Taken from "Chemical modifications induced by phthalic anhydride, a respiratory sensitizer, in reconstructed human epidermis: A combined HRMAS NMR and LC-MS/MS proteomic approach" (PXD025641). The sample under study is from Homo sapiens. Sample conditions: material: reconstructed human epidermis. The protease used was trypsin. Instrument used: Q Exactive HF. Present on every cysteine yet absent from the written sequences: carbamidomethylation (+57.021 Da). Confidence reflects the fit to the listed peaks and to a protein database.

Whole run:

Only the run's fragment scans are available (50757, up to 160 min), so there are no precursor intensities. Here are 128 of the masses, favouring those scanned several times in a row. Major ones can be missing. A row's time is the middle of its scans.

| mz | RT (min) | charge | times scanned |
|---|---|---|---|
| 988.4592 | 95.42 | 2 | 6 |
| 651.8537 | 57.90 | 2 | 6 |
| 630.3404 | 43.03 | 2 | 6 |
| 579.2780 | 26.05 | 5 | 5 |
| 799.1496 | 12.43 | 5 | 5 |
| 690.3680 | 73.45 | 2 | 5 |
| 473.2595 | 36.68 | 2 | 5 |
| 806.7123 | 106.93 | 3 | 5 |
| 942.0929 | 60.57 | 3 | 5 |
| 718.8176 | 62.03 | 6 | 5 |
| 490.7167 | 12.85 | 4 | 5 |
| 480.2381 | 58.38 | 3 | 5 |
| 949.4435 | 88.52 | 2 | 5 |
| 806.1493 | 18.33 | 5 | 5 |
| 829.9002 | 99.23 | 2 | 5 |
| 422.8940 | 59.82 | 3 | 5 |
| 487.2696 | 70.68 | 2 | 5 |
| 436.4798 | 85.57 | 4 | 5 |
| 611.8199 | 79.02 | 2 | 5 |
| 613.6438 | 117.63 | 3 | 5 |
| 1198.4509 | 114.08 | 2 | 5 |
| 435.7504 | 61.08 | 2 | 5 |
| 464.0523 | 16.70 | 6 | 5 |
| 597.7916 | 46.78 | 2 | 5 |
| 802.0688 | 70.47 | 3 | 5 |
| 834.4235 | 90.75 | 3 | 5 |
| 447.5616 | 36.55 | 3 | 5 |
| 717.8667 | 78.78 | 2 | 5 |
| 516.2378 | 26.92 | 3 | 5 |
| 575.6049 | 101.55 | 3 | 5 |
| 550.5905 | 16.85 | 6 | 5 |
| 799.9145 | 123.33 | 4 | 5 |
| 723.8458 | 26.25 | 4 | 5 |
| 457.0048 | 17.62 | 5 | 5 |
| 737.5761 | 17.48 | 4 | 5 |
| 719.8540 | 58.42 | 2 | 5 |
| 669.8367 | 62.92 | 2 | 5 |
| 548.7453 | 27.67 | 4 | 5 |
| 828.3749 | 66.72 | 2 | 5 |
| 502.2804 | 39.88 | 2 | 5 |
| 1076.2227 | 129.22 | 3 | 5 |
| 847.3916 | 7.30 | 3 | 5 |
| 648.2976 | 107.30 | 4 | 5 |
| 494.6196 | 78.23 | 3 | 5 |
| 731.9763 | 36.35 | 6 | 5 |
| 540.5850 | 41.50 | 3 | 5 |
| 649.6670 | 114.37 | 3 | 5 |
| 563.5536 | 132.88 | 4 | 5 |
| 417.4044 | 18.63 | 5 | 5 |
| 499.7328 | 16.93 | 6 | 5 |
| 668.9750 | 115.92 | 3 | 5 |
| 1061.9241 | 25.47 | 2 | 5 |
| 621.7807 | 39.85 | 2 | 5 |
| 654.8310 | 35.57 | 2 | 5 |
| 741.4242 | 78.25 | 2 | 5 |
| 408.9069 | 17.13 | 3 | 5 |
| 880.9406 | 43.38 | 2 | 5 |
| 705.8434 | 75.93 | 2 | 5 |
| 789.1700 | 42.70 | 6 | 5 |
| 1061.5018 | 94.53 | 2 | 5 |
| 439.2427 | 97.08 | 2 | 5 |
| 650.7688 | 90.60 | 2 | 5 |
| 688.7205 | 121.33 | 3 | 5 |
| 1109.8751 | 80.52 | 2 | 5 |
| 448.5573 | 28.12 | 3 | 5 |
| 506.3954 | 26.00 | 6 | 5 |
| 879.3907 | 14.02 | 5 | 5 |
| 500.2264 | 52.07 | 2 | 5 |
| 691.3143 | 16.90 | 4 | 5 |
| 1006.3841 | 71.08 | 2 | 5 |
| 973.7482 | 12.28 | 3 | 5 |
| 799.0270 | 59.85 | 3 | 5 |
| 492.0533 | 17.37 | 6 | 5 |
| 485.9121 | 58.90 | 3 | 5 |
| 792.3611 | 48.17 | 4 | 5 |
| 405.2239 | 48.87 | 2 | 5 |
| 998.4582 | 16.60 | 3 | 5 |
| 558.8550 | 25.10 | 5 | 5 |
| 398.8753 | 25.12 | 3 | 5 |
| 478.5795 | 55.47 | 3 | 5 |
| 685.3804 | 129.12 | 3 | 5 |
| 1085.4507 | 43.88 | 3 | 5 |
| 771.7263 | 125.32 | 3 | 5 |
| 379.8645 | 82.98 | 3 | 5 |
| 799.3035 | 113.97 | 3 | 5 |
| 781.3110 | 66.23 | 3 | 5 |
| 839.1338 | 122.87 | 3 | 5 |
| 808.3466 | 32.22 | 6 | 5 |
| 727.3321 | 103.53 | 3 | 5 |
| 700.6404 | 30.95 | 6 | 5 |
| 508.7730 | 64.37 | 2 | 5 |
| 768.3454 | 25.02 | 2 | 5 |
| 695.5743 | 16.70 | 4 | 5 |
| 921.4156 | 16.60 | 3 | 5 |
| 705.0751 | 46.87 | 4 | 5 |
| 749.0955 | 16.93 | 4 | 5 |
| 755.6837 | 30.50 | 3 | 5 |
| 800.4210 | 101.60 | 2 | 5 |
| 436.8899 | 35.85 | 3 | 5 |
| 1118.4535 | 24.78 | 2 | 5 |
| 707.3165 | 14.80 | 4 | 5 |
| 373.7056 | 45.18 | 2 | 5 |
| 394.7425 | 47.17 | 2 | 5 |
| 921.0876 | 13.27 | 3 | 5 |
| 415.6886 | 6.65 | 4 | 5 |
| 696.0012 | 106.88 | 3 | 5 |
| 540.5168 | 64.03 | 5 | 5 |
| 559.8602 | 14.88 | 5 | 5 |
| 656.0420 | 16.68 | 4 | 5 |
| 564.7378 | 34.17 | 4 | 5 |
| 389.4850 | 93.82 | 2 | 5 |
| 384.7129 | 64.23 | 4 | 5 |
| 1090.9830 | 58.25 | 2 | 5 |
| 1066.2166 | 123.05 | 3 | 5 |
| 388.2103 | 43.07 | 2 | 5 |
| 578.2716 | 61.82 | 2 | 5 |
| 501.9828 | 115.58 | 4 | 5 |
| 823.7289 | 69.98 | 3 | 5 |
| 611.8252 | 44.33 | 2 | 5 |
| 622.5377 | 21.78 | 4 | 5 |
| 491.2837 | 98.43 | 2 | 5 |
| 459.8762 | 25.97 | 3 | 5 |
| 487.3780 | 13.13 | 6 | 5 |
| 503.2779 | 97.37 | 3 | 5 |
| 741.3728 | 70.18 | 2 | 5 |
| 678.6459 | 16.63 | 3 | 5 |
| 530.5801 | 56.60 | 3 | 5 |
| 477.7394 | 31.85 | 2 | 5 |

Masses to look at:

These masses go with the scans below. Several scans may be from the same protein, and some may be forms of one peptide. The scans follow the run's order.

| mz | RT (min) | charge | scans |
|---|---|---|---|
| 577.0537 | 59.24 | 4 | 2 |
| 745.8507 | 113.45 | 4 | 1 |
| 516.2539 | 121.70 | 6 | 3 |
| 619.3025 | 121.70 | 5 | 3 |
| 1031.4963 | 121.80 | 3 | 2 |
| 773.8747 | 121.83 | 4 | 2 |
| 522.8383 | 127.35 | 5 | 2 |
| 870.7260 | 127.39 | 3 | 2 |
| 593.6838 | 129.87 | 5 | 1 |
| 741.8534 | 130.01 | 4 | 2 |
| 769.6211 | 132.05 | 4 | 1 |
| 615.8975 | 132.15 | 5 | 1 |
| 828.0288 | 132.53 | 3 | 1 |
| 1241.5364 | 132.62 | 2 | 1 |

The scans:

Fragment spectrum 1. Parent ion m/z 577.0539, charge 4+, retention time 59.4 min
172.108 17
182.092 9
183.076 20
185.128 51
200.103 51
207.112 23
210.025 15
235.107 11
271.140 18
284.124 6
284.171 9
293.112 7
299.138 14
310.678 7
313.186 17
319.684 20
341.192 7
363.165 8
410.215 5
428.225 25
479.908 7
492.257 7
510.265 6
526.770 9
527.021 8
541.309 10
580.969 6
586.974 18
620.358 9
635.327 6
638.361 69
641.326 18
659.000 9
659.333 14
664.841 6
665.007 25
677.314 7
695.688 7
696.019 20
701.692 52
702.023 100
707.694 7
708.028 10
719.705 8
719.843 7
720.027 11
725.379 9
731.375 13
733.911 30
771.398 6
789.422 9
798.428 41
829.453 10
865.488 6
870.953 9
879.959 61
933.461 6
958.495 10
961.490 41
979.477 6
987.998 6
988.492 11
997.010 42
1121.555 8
Assigned peaks:
284.17,y2+
341.19,y3+
428.23,y4+
541.31,y5+
638.36,y6+
319.68,y6++
865.49,y8+
733.91,y13++
798.43,y14++
879.96,y15++
586.97,y15+++
961.49,y16++
641.33,y16+++
997.01,y17++
665.01,y17+++
707.69,y18+++
731.38,y19+++
185.13,b2+
313.19,b3+
410.22,y4-H2O+
310.68,y6-H2O++
789.42,y14-H2O++
870.95,y15-H2O++
988.00,y17-H2O++
988.49,y17-NH3++
172.11,int. AQ-CO
200.10,int. AQ
207.11,int. AY-CO
235.11,int. AY
271.14,int. AQA
293.11,int. YE
363.17,int. QAY
492.26,int. PISGH
708.03,y18+++ M+1
Suggested sequence: LAQAYYESTRKENLPISGHK
Estimated probability: 99%
From: Filaggrin (FLG, P20930)

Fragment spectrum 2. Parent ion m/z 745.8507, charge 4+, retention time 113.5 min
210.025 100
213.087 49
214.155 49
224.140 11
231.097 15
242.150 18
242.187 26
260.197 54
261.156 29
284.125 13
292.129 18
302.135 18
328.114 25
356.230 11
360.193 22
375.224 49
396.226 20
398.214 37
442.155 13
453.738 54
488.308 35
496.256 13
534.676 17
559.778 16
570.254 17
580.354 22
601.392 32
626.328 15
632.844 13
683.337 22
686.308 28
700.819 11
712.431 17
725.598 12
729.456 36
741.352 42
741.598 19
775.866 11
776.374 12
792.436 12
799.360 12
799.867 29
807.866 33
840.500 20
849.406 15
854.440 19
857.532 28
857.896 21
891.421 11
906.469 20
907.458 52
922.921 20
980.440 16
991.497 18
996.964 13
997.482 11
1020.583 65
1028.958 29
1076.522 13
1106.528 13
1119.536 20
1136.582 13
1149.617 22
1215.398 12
Assigned peaks:
261.16,y2+
398.21,y3+
626.33,y5+
741.35,y6+
854.44,y7+
991.50,y8+
496.26,y8++
1106.53,y9+
700.82,y11++
807.87,y13++
922.92,y15++
980.44,y16++
1028.96,y17++
686.31,y17+++
242.15,b2+
775.87,y13-CH4SO++
799.36,y13-NH3++
996.96,y17-CH4SO++
224.14,b2-H2O+
580.35,b5-NH3+
792.44,b7-NH3+
396.23,b7-H2O++
906.47,b8-H2O+
907.46,b8-NH3+
453.74,b8-H2O++
1119.54,b10-NH3+
559.78,b10-H2O++
214.16,a2+
741.60,precursor-NH3++++
213.09,int. PD
242.19,int. LK
328.11,int. PDD
356.23,int. LKN
442.16,int. NPDD
776.37,y13-CH4SO++ M+1
Suggested sequence: QILKNPDDPDMVDVFM[+15.9949]DHLDIDHNK
Estimated probability: 80%
Other contenders: QILKNPDDPDM[+15.9949]VDVFMDHLDIDHNK [15%]
The fragments leave the site open.
From: Filaggrin (FLG, P20930)

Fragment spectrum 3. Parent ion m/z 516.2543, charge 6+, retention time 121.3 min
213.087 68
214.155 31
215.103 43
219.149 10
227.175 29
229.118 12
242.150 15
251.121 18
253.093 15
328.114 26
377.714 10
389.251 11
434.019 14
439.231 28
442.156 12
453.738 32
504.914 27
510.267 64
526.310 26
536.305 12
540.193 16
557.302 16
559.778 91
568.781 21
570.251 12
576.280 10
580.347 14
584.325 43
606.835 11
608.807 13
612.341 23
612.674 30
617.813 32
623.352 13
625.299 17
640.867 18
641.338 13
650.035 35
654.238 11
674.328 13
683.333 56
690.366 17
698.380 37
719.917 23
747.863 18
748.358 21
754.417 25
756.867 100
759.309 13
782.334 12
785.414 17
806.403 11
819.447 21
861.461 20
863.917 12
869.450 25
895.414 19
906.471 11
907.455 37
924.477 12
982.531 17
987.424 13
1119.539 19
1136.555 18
Assigned peaks:
389.25,y3+
526.31,y4+
641.34,y5+
754.42,y6+
377.71,y6++
869.45,y7+
982.53,y8+
617.81,y10++
683.33,y11++
756.87,y12++
504.91,y12+++
806.40,y13++
863.92,y14++
576.28,y14+++
242.15,b2+
924.48,b8+
1136.56,b10+
568.78,b10++
608.81,y10-H2O++
674.33,y11-H2O++
747.86,y12-H2O++
748.36,y12-NH3++
580.35,b5-NH3+
906.47,b8-H2O+
907.46,b8-NH3+
453.74,b8-H2O++
1119.54,b10-NH3+
559.78,b10-H2O++
625.30,b11-H2O++
214.16,a2+
213.09,int. PD
215.10,int. VD
227.18,int. IL
229.12,int. LD
253.09,int. DH
328.11,int. PDD
442.16,int. NPDD
540.19,int. PDDPD
Suggested sequence: QILKNPDDPDMVDVFMDHLDIDHNKK
Estimated probability: 99%
From: Filaggrin (FLG, P20930)

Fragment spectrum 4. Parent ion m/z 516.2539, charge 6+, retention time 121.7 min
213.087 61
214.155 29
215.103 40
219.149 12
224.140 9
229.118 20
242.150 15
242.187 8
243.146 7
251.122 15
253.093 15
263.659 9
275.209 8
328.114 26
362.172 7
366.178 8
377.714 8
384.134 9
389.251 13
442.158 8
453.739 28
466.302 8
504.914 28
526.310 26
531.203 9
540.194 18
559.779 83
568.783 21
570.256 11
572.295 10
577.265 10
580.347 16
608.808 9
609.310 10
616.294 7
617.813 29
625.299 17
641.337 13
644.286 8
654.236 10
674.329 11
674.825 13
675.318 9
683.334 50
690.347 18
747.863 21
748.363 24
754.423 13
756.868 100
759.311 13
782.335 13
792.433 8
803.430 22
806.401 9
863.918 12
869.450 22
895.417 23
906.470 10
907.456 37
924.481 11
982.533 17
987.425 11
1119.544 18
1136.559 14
The same precursor as scan 3 and at about the same time. The peaks in common include that scan's y7+, y8+, y10++, y11++, y12++, y12+++, y13++ and y14++.
Assigned peaks:
275.21,y2+
389.25,y3+
526.31,y4+
263.66,y4++
641.34,y5+
754.42,y6+
377.71,y6++
869.45,y7+
982.53,y8+
617.81,y10++
683.33,y11++
756.87,y12++
504.91,y12+++
806.40,y13++
863.92,y14++
242.15,b2+
924.48,b8+
1136.56,b10+
568.78,b10++
608.81,y10-H2O++
674.33,y11-H2O++
747.86,y12-H2O++
224.14,b2-H2O+
466.30,b4-NH3+
580.35,b5-NH3+
792.43,b7-NH3+
906.47,b8-H2O+
907.46,b8-NH3+
453.74,b8-H2O++
1119.54,b10-NH3+
559.78,b10-H2O++
625.30,b11-H2O++
214.16,a2+
213.09,int. PD
215.10,int. VD
229.12,int. LD
242.19,int. LK
243.15,int. KN
253.09,int. DH
328.11,int. PDD
362.17,int. DVF
366.18,int. DHL
384.13,int. MDH
442.16,int. NPDD
531.20,int. FMDH
540.19,int. PDDPD
609.31,y10-H2O++ M+1
674.83,y11-H2O++ M+1
748.36,y12-H2O++ M+1
Suggested sequence: QILKNPDDPDMVDVFMDHLDIDHNKK
Estimated probability: 99%
From: Filaggrin (FLG, P20930)

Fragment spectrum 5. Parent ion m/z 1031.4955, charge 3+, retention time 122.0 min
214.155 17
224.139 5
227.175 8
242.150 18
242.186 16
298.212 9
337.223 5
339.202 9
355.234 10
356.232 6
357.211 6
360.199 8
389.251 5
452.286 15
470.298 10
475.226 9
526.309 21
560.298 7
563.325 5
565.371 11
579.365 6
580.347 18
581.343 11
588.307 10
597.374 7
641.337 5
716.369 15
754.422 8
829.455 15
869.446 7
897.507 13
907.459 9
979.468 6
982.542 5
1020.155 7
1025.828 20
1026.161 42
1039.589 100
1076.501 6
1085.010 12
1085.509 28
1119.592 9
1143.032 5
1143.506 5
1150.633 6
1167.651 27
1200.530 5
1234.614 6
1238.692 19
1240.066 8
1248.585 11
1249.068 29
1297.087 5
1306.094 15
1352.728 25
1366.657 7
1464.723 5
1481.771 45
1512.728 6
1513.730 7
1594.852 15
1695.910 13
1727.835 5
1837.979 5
The same neutral mass as scan 4, in a different charge state and at about the same time. Shared peaks include that scan's b2+, y3+, y4+, y5+, y6+, y7+ and y8+.
Assigned peaks:
389.25,y3+
526.31,y4+
641.34,y5+
754.42,y6+
869.45,y7+
982.54,y8+
1119.59,y9+
560.30,y9++
1234.61,y10+
1512.73,y12+
1085.01,y18++
242.15,b2+
355.23,b3+
597.37,b5+
1366.66,b12+
1727.84,b15+
1076.50,y18-NH3++
1240.07,y21-NH3++
1297.09,y22-NH3++
224.14,b2-H2O+
337.22,b3-H2O+
579.37,b5-H2O+
580.35,b5-NH3+
339.20,b6-NH3++
907.46,b8-NH3+
214.16,a2+
1025.83,precursor-NH3+++
356.23,int. LKN
1026.16,precursor-NH3+++ M+1
1085.51,y18++ M+1
1513.73,y12+ M+1
Suggested sequence: QILKNPDDPDMVDVFMDHLDIDHNKK
Estimated probability: 99%
From: Filaggrin (FLG, P20930)

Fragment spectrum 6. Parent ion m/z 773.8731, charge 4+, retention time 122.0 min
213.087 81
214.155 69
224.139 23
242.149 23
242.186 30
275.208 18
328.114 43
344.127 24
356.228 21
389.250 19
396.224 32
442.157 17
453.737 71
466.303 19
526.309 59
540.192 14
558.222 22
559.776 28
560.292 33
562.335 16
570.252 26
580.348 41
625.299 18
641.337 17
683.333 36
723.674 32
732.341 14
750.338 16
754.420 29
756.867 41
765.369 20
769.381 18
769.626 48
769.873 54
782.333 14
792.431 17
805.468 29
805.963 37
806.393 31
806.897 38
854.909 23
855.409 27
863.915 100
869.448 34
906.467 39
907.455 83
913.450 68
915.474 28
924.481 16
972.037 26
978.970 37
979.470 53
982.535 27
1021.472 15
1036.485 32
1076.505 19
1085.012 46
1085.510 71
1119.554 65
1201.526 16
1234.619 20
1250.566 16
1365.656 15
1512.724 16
Same neutral mass as scan 5, at another charge and at about the same time. Recurring here: scan 5's y4+, y5+, y6+, y7+, y8+, y10+, y12+ and y18++.
Assigned peaks:
275.21,y2+
389.25,y3+
526.31,y4+
641.34,y5+
754.42,y6+
869.45,y7+
982.54,y8+
1234.62,y10+
1365.66,y11+
683.33,y11++
1512.72,y12+
756.87,y12++
863.92,y14++
913.45,y15++
978.97,y16++
1036.49,y17++
1085.01,y18++
723.67,y18+++
242.15,b2+
924.48,b8+
854.91,y14-H2O++
1076.51,y18-NH3++
224.14,b2-H2O+
466.30,b4-NH3+
580.35,b5-NH3+
792.43,b7-NH3+
396.22,b7-H2O++
906.47,b8-H2O+
907.46,b8-NH3+
453.74,b8-H2O++
559.78,b10-H2O++
1250.57,b11-NH3+
625.30,b11-H2O++
732.34,b13-H2O++
855.41,b15-H2O++
214.16,a2+
769.63,precursor-NH3++++
213.09,int. PD
242.19,int. LK
328.11,int. PDD
344.13,int. PDM
356.23,int. LKN
442.16,int. NPDD
540.19,int. PDDPD
558.22,int. PDMVD
769.87,precursor-NH3++++ M+1
979.47,y16++ M+1
1085.51,y18++ M+1
Suggested sequence: QILKNPDDPDMVDVFMDHLDIDHNKK
Estimated probability: 99%
From: Filaggrin (FLG, P20930)

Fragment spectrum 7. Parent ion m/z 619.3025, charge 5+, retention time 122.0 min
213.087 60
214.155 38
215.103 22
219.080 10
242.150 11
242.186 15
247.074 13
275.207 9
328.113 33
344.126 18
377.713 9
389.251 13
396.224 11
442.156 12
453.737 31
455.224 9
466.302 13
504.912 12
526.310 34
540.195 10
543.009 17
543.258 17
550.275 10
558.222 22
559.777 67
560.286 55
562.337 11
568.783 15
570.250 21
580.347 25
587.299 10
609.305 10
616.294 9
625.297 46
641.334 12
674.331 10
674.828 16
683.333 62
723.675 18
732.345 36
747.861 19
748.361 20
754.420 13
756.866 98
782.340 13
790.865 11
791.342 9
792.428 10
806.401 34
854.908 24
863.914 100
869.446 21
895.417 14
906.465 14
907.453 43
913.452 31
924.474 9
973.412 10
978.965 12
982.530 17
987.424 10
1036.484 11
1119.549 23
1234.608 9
Same neutral mass as scan 4, in a different charge state and at about the same time. Recurring here: that scan's y6++, y7+, y8+, y11++, y12++, y12+++, y13++ and y14++.
Assigned peaks:
275.21,y2+
389.25,y3+
526.31,y4+
641.33,y5+
754.42,y6+
377.71,y6++
869.45,y7+
982.53,y8+
1234.61,y10+
683.33,y11++
756.87,y12++
504.91,y12+++
806.40,y13++
863.91,y14++
913.45,y15++
609.31,y15+++
978.97,y16++
1036.48,y17++
723.68,y18+++
242.15,b2+
924.47,b8+
568.78,b10++
674.33,y11-H2O++
747.86,y12-H2O++
854.91,y14-H2O++
466.30,b4-NH3+
580.35,b5-NH3+
792.43,b7-NH3+
396.22,b7-H2O++
906.47,b8-H2O+
907.45,b8-NH3+
453.74,b8-H2O++
559.78,b10-H2O++
625.30,b11-H2O++
674.83,b12-H2O++
732.35,b13-H2O++
214.16,a2+
213.09,int. PD
215.10,int. VD
219.08,int. DM-CO
242.19,int. LK
247.07,int. DM
328.11,int. PDD
344.13,int. PDM
442.16,int. NPDD
455.22,int. KNPD
540.20,int. PDDPD
558.22,int. PDMVD
748.36,y12-H2O++ M+1
Suggested sequence: QILKNPDDPDMVDVFMDHLDIDHNKK
Estimated probability: 99%
From: Filaggrin (FLG, P20930)

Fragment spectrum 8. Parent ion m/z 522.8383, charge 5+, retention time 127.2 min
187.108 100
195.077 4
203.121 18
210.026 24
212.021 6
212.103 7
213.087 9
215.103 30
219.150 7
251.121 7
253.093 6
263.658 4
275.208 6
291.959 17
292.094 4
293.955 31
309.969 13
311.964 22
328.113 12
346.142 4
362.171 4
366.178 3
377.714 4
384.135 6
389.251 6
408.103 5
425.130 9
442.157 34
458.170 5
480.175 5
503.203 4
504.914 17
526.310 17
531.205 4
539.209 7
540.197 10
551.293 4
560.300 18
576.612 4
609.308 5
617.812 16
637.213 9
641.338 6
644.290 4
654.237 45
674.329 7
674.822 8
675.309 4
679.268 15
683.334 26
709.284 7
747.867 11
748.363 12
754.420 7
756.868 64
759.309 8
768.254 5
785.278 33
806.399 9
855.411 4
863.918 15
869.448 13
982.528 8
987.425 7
Against scan 6, the neutral mass is about 482.31 Da lighter. Recurring here: scan 6's y4+, y5+, y6+, y7+, y8+, y11++, y12++ and y14++.
Assigned peaks:
275.21,y2+
389.25,y3+
526.31,y4+
263.66,y4++
641.34,y5+
754.42,y6+
377.71,y6++
869.45,y7+
982.53,y8+
560.30,y9++
617.81,y10++
683.33,y11++
756.87,y12++
504.91,y12+++
806.40,y13++
863.92,y14++
212.10,b2+
442.16,b4+
539.21,b5+
654.24,b6+
785.28,b7+
551.29,y9-H2O++
674.33,y11-H2O++
674.82,y11-NH3++
747.87,y12-H2O++
195.08,b2-NH3+
425.13,b4-NH3+
637.21,b6-NH3+
768.25,b7-NH3+
187.11,int. VD-CO
213.09,int. PD
215.10,int. VD
253.09,int. DH
328.11,int. PDD
346.14,int. DMV
362.17,int. DVF
366.18,int. DHL
384.14,int. MDH
531.21,int. FMDH
540.20,int. PDDPD
748.36,y12-H2O++ M+1
Suggested sequence: NPDDPDMVDVFMDHLDIDHNKK
Estimated probability: 99%
From: Filaggrin (FLG, P20930)

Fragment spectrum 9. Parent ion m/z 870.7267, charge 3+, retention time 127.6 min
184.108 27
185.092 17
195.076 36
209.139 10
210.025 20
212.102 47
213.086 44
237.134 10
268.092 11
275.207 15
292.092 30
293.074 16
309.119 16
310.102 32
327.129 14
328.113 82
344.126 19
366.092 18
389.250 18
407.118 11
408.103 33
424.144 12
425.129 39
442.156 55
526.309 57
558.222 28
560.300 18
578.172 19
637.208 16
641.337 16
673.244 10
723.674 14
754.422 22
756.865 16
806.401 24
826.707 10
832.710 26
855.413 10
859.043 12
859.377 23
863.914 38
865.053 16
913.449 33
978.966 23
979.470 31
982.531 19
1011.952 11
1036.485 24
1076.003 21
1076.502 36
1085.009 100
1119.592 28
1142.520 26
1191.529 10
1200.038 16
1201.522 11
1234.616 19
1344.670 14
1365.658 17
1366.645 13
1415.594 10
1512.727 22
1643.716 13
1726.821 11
Same neutral mass as scan 8, at another charge and at about the same time. Shared peaks include scan 8's y4+, y5+, y6+, y8+, y9++, y12++, y13++ and y14++.
Assigned peaks:
275.21,y2+
389.25,y3+
526.31,y4+
641.34,y5+
754.42,y6+
982.53,y8+
1119.59,y9+
560.30,y9++
1234.62,y10+
1365.66,y11+
1512.73,y12+
756.87,y12++
806.40,y13++
1726.82,y14+
863.91,y14++
913.45,y15++
978.97,y16++
1036.49,y17++
1085.01,y18++
1142.52,y19++
1200.04,y20++
832.71,y21+++
212.10,b2+
327.13,b3+
442.16,b4+
1076.00,y18-H2O++
1076.50,y18-NH3++
1191.53,y20-NH3++
195.08,b2-NH3+
309.12,b3-H2O+
310.10,b3-NH3+
424.14,b4-H2O+
425.13,b4-NH3+
637.21,b6-NH3+
184.11,a2+
865.05,precursor-NH3+++
185.09,int. PD-CO
213.09,int. PD
328.11,int. PDD
344.13,int. PDM
558.22,int. PDMVD
979.47,y16++ M+1
Suggested sequence: NPDDPDMVDVFMDHLDIDHNKK
Estimated probability: 99%
From: Filaggrin (FLG, P20930)

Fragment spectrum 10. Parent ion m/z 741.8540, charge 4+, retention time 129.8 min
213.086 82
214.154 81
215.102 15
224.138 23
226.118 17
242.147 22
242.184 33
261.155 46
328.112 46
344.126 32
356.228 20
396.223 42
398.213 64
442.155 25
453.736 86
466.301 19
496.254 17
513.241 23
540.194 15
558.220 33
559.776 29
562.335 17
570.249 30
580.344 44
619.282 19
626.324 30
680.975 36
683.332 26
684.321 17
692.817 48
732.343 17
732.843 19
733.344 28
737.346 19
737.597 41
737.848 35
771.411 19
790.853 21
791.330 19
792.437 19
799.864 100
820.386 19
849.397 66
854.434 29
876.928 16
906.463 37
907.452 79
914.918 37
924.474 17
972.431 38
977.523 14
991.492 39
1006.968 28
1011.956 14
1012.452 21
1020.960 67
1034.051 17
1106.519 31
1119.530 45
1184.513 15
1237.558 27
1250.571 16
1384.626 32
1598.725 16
Relative to scan 6, the neutral mass is about 128.08 Da lighter. The peaks in common include scan 6's b2+ and b8+. Shifted by that mass, divided by the ion's charge: that scan's y10+ to 1106.52 (y9+ here), y11+ to 1237.56 (y10+ here), y11++ to 619.28 (y10++ here), y12+ to 1384.63 (y11+ here), y12++ to 692.82 (y11++ here).
Assigned peaks:
261.16,y2+
398.21,y3+
513.24,y4+
626.32,y5+
854.43,y7+
991.49,y8+
496.25,y8++
1106.52,y9+
1237.56,y10+
619.28,y10++
1384.63,y11+
692.82,y11++
1598.73,y13+
799.86,y13++
849.40,y14++
914.92,y15++
972.43,y16++
1020.96,y17++
680.98,y17+++
1184.51,y20++
242.15,b2+
924.47,b8+
733.34,y12-H2O++
790.85,y13-H2O++
1011.96,y17-H2O++
1012.45,y17-NH3++
224.14,b2-H2O+
466.30,b4-NH3+
580.34,b5-NH3+
396.22,b7-H2O++
906.46,b8-H2O+
907.45,b8-NH3+
453.74,b8-H2O++
1119.53,b10-NH3+
559.78,b10-H2O++
1250.57,b11-NH3+
732.34,b13-H2O++
214.15,a2+
737.35,precursor-H2O++++
737.60,precursor-NH3++++
213.09,int. PD
215.10,int. VD
242.18,int. LK
328.11,int. PDD
344.13,int. PDM
356.23,int. LKN
442.16,int. NPDD
540.19,int. PDDPD
558.22,int. PDMVD
732.84,b13-H2O++ M+1
737.85,precursor-NH3++++ M+1
Suggested sequence: QILKNPDDPDMVDVFMDHLDIDHNK
Estimated probability: 99%
From: Filaggrin (FLG, P20930)

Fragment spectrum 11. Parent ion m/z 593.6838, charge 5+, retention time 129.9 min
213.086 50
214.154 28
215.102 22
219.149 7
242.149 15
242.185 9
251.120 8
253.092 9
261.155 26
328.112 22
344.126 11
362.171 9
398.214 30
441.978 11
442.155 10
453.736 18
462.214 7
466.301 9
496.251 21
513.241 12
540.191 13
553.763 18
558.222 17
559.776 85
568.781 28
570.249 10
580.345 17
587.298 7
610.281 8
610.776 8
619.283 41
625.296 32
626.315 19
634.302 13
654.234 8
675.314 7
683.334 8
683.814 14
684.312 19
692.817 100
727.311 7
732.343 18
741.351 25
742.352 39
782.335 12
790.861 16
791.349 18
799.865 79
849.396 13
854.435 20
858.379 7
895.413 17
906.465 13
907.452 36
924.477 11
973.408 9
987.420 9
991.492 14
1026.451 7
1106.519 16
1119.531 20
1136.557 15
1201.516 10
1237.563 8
The same neutral mass as scan 10, in a different charge state and at about the same time. The peaks in common include that scan's y8+, y8++, y9+, y10+, y10++, y11++, y13++ and y14++.
Assigned peaks:
261.16,y2+
398.21,y3+
513.24,y4+
741.35,y6+
854.44,y7+
991.49,y8+
496.25,y8++
1106.52,y9+
553.76,y9++
1237.56,y10+
619.28,y10++
692.82,y11++
462.21,y11+++
742.35,y12++
799.87,y13++
849.40,y14++
610.28,y15+++
242.15,b2+
924.48,b8+
1136.56,b10+
568.78,b10++
634.30,b11++
362.17,y6-H2O++
610.78,y10-NH3++
683.81,y11-H2O++
790.86,y13-H2O++
791.35,y13-NH3++
466.30,b4-NH3+
580.35,b5-NH3+
906.47,b8-H2O+
907.45,b8-NH3+
453.74,b8-H2O++
1119.53,b10-NH3+
559.78,b10-H2O++
625.30,b11-H2O++
732.34,b13-H2O++
214.15,a2+
213.09,int. PD
215.10,int. VD
242.19,int. LK
253.09,int. DH
328.11,int. PDD
344.13,int. PDM
442.16,int. NPDD
540.19,int. PDDPD
558.22,int. PDMVD
684.31,y11-H2O++ M+1
Suggested sequence: QILKNPDDPDMVDVFMDHLDIDHNK
Estimated probability: 99%
From: Filaggrin (FLG, P20930)

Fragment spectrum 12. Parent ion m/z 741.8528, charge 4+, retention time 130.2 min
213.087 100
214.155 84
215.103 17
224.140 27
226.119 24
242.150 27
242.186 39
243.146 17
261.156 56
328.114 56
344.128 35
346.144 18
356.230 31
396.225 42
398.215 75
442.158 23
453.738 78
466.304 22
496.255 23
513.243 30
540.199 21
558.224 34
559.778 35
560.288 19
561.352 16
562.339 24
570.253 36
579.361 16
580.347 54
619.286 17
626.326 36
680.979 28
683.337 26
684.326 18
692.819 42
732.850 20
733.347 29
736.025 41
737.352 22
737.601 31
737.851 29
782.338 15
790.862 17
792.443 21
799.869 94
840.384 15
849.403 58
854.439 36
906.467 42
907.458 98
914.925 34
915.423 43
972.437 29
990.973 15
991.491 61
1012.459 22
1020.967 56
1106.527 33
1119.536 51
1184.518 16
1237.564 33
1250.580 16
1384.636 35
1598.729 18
The same neutral mass as scan 11, at another charge and at about the same time. Recurring here: scan 11's y8+, y8++, y9+, y10+, y10++, y11++, y13++ and y14++.
Assigned peaks:
261.16,y2+
398.22,y3+
513.24,y4+
626.33,y5+
854.44,y7+
991.49,y8+
496.26,y8++
1106.53,y9+
1237.56,y10+
619.29,y10++
1384.64,y11+
692.82,y11++
1598.73,y13+
799.87,y13++
849.40,y14++
914.93,y15++
972.44,y16++
1020.97,y17++
680.98,y17+++
1184.52,y20++
242.15,b2+
243.15,y2-H2O+
733.35,y12-H2O++
790.86,y13-H2O++
1012.46,y17-NH3++
224.14,b2-H2O+
466.30,b4-NH3+
579.36,b5-H2O+
580.35,b5-NH3+
396.23,b7-H2O++
906.47,b8-H2O+
907.46,b8-NH3+
453.74,b8-H2O++
1119.54,b10-NH3+
559.78,b10-H2O++
1250.58,b11-NH3+
214.16,a2+
737.35,precursor-H2O++++
737.60,precursor-NH3++++
213.09,int. PD
215.10,int. VD
242.19,int. LK
328.11,int. PDD
344.13,int. PDM
346.14,int. DMV
356.23,int. LKN
442.16,int. NPDD
540.20,int. PDDPD
558.22,int. PDMVD
737.85,precursor-NH3++++ M+1
915.42,y15++ M+1
Suggested sequence: QILKNPDDPDMVDVFMDHLDIDHNK
Estimated probability: 99%
From: Filaggrin (FLG, P20930)

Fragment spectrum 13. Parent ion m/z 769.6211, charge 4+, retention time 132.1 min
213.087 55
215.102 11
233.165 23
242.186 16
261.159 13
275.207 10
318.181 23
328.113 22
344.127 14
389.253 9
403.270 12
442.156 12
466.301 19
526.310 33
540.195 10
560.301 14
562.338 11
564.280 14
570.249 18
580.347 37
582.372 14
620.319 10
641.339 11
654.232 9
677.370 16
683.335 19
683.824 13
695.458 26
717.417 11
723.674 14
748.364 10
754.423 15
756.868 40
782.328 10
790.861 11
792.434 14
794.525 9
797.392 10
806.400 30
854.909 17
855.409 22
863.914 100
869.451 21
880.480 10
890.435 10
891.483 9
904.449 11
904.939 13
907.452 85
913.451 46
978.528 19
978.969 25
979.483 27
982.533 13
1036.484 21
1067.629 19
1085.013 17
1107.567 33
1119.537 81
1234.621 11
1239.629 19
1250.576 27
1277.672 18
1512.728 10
Against scan 6, this peptide measures about 17.01 Da lighter. The peaks in common include that scan's y12+, y12++, y14++, y15++, y16++, y17++, y18++ and y18+++. Moved by the same mass: scan 6's b8+ to 907.45.
Assigned peaks:
275.21,y2+
389.25,y3+
526.31,y4+
641.34,y5+
754.42,y6+
869.45,y7+
982.53,y8+
560.30,y9++
1234.62,y10+
683.34,y11++
1512.73,y12+
756.87,y12++
806.40,y13++
863.91,y14++
913.45,y15++
978.97,y16++
1036.48,y17++
1085.01,y18++
723.67,y18+++
466.30,b4+
580.35,b5+
792.43,b7+
907.45,b8+
1119.54,b10+
1250.58,b11+
748.36,y12-NH3++
797.39,y13-H2O++
854.91,y14-H2O++
855.41,y14-NH3++
904.45,y15-H2O++
904.94,y15-NH3++
562.34,b5-H2O+
890.44,b8-NH3+
213.09,int. PD
215.10,int. VD
242.19,int. LK
328.11,int. PDD
344.13,int. PDM
442.16,int. NPDD
540.20,int. PDDPD
Suggested sequence: [-17.0265]-QILKNPDDPDMVDVFMDHLDIDHNKK
Estimated probability: 99%
From: Filaggrin (FLG, P20930)

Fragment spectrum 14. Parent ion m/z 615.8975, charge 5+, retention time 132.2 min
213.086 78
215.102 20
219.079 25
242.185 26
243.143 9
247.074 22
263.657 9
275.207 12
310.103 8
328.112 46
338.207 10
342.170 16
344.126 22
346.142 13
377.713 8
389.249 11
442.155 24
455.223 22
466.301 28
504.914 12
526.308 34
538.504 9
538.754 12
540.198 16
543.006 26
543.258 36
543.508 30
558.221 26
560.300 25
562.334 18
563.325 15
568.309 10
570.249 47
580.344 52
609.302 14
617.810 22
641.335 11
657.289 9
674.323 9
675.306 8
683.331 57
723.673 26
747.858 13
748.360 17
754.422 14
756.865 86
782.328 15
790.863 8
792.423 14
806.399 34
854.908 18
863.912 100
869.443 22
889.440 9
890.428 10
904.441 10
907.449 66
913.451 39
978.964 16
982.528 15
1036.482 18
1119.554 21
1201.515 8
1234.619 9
The same neutral mass as scan 13, in a different charge state and at about the same time. Shared peaks include scan 13's y11++, y12++, y13++, y14++, y15++, y16++, y17++ and y18+++.
Assigned peaks:
275.21,y2+
389.25,y3+
526.31,y4+
263.66,y4++
641.34,y5+
754.42,y6+
377.71,y6++
869.44,y7+
982.53,y8+
560.30,y9++
1234.62,y10+
617.81,y10++
683.33,y11++
756.87,y12++
504.91,y12+++
806.40,y13++
863.91,y14++
913.45,y15++
609.30,y15+++
978.96,y16++
1036.48,y17++
723.67,y18+++
338.21,b3+
466.30,b4+
580.34,b5+
792.42,b7+
907.45,b8+
674.32,y11-H2O++
747.86,y12-H2O++
854.91,y14-H2O++
904.44,y15-H2O++
562.33,b5-H2O+
889.44,b8-H2O+
890.43,b8-NH3+
213.09,int. PD
215.10,int. VD
219.08,int. DM-CO
242.19,int. LK
243.14,int. KN
247.07,int. DM
328.11,int. PDD
344.13,int. PDM
346.14,int. DMV
442.16,int. NPDD
455.22,int. KNPD
558.22,int. PDMVD
657.29,int. PDMVDV
748.36,y12-H2O++ M+1
Suggested sequence: [-17.0265]-QILKNPDDPDMVDVFMDHLDIDHNKK
Estimated probability: 99%
From: Filaggrin (FLG, P20930)

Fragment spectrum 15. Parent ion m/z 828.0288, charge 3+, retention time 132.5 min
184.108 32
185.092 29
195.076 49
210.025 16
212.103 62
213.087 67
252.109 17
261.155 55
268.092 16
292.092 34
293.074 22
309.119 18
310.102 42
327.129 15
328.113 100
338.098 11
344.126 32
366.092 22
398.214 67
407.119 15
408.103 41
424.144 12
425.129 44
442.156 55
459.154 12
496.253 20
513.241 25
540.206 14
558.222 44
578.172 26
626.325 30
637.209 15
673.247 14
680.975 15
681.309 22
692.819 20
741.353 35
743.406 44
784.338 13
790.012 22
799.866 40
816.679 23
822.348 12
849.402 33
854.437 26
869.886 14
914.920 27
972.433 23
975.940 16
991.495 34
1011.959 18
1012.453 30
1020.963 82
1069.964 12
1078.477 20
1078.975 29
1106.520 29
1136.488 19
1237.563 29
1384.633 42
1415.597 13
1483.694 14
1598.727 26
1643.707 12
Compared with scan 8, the neutral mass is about 128.09 Da lighter. The peaks in common include that scan's b2+ and b4+. Shifted by that mass: scan 8's y3+ to 261.16 (y2+ here), y4+ to 398.21 (y3+ here), y5+ to 513.24 (y4+ here), y6+ to 626.33 (y5+ here), y7+ to 741.35 (y6+ here).
Assigned peaks:
261.16,y2+
398.21,y3+
513.24,y4+
626.33,y5+
741.35,y6+
854.44,y7+
991.50,y8+
496.25,y8++
1106.52,y9+
1237.56,y10+
1384.63,y11+
692.82,y11++
1483.69,y12+
1598.73,y13+
799.87,y13++
849.40,y14++
914.92,y15++
972.43,y16++
1020.96,y17++
1078.48,y18++
790.01,y20+++
212.10,b2+
327.13,b3+
442.16,b4+
1011.96,y17-H2O++
1012.45,y17-NH3++
1069.96,y18-NH3++
195.08,b2-NH3+
309.12,b3-H2O+
310.10,b3-NH3+
424.14,b4-H2O+
425.13,b4-NH3+
637.21,b6-NH3+
184.11,a2+
822.35,precursor-NH3+++
185.09,int. PD-CO
213.09,int. PD
252.11,int. HN
328.11,int. PDD
344.13,int. PDM
459.15,int. DPDM
558.22,int. PDMVD
1078.98,y18++ M+1
Suggested sequence: NPDDPDMVDVFMDHLDIDHNK
Estimated probability: 99%
From: Filaggrin (FLG, P20930)

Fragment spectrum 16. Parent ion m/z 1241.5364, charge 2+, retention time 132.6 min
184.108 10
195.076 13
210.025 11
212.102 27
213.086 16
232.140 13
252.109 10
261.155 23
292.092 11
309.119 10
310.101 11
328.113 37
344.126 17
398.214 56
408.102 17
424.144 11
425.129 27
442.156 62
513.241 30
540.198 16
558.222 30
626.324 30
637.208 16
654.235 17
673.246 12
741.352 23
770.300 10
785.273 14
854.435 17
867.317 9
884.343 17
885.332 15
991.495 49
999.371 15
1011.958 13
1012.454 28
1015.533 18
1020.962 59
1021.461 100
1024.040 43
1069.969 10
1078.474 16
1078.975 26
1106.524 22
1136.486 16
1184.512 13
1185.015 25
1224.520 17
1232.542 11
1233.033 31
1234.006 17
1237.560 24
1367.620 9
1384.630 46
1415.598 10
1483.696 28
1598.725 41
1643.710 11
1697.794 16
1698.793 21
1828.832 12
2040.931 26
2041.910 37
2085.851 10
The same neutral mass as scan 15, in a different charge state and at about the same time. Recurring here: scan 15's y8+, y9+, y10+, y11+, y12+, y13+, y17++ and y18++.
Assigned peaks:
261.16,y2+
398.21,y3+
513.24,y4+
626.32,y5+
741.35,y6+
854.44,y7+
991.50,y8+
1106.52,y9+
1237.56,y10+
1384.63,y11+
1483.70,y12+
1598.73,y13+
1697.79,y14+
1828.83,y15+
1020.96,y17++
1078.47,y18++
1184.51,y20++
212.10,b2+
442.16,b4+
654.24,b6+
785.27,b7+
884.34,b8+
999.37,b9+
1011.96,y17-H2O++
1012.45,y17-NH3++
1069.97,y18-NH3++
195.08,b2-NH3+
309.12,b3-H2O+
310.10,b3-NH3+
424.14,b4-H2O+
425.13,b4-NH3+
637.21,b6-NH3+
867.32,b8-NH3+
184.11,a2+
213.09,int. PD
252.11,int. HN
328.11,int. PDD
344.13,int. PDM
558.22,int. PDMVD
1021.46,y17++ M+1
1078.98,y18++ M+1
1185.02,y20++ M+1
1698.79,y14+ M+1
Suggested sequence: NPDDPDMVDVFMDHLDIDHNK
Estimated probability: 99%
From: Filaggrin (FLG, P20930)

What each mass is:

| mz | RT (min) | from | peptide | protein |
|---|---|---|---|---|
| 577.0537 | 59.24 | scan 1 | LAQAYYESTRKENLPISGHK | FLG |
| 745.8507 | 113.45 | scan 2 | QILKNPDDPDMVDVFM[+15.9949]DHLDIDHNK (site uncertain) | FLG |
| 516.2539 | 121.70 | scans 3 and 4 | QILKNPDDPDMVDVFMDHLDIDHNKK | FLG |
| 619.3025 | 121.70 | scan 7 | QILKNPDDPDMVDVFMDHLDIDHNKK | FLG |
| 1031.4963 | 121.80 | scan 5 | QILKNPDDPDMVDVFMDHLDIDHNKK | FLG |
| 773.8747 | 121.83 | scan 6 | QILKNPDDPDMVDVFMDHLDIDHNKK | FLG |
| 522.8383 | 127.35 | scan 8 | NPDDPDMVDVFMDHLDIDHNKK | FLG |
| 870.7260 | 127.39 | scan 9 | NPDDPDMVDVFMDHLDIDHNKK | FLG |
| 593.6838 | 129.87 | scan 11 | QILKNPDDPDMVDVFMDHLDIDHNK | FLG |
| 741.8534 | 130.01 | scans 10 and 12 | QILKNPDDPDMVDVFMDHLDIDHNK | FLG |
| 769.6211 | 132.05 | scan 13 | [-17.0265]-QILKNPDDPDMVDVFMDHLDIDHNKK | FLG |
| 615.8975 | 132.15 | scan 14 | [-17.0265]-QILKNPDDPDMVDVFMDHLDIDHNKK | FLG |
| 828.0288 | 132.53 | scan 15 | NPDDPDMVDVFMDHLDIDHNK | FLG |
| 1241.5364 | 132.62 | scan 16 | NPDDPDMVDVFMDHLDIDHNK | FLG |

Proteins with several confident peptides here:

- Scans 1, 2, 3, 4, 5, 6, 7, 8, 9, 10, 11, 12, 13, 14, 15 and 16: 5 peptides of Filaggrin (FLG, P20930). These scans cover residues 43-68 and 81-100 of its 4061 residues.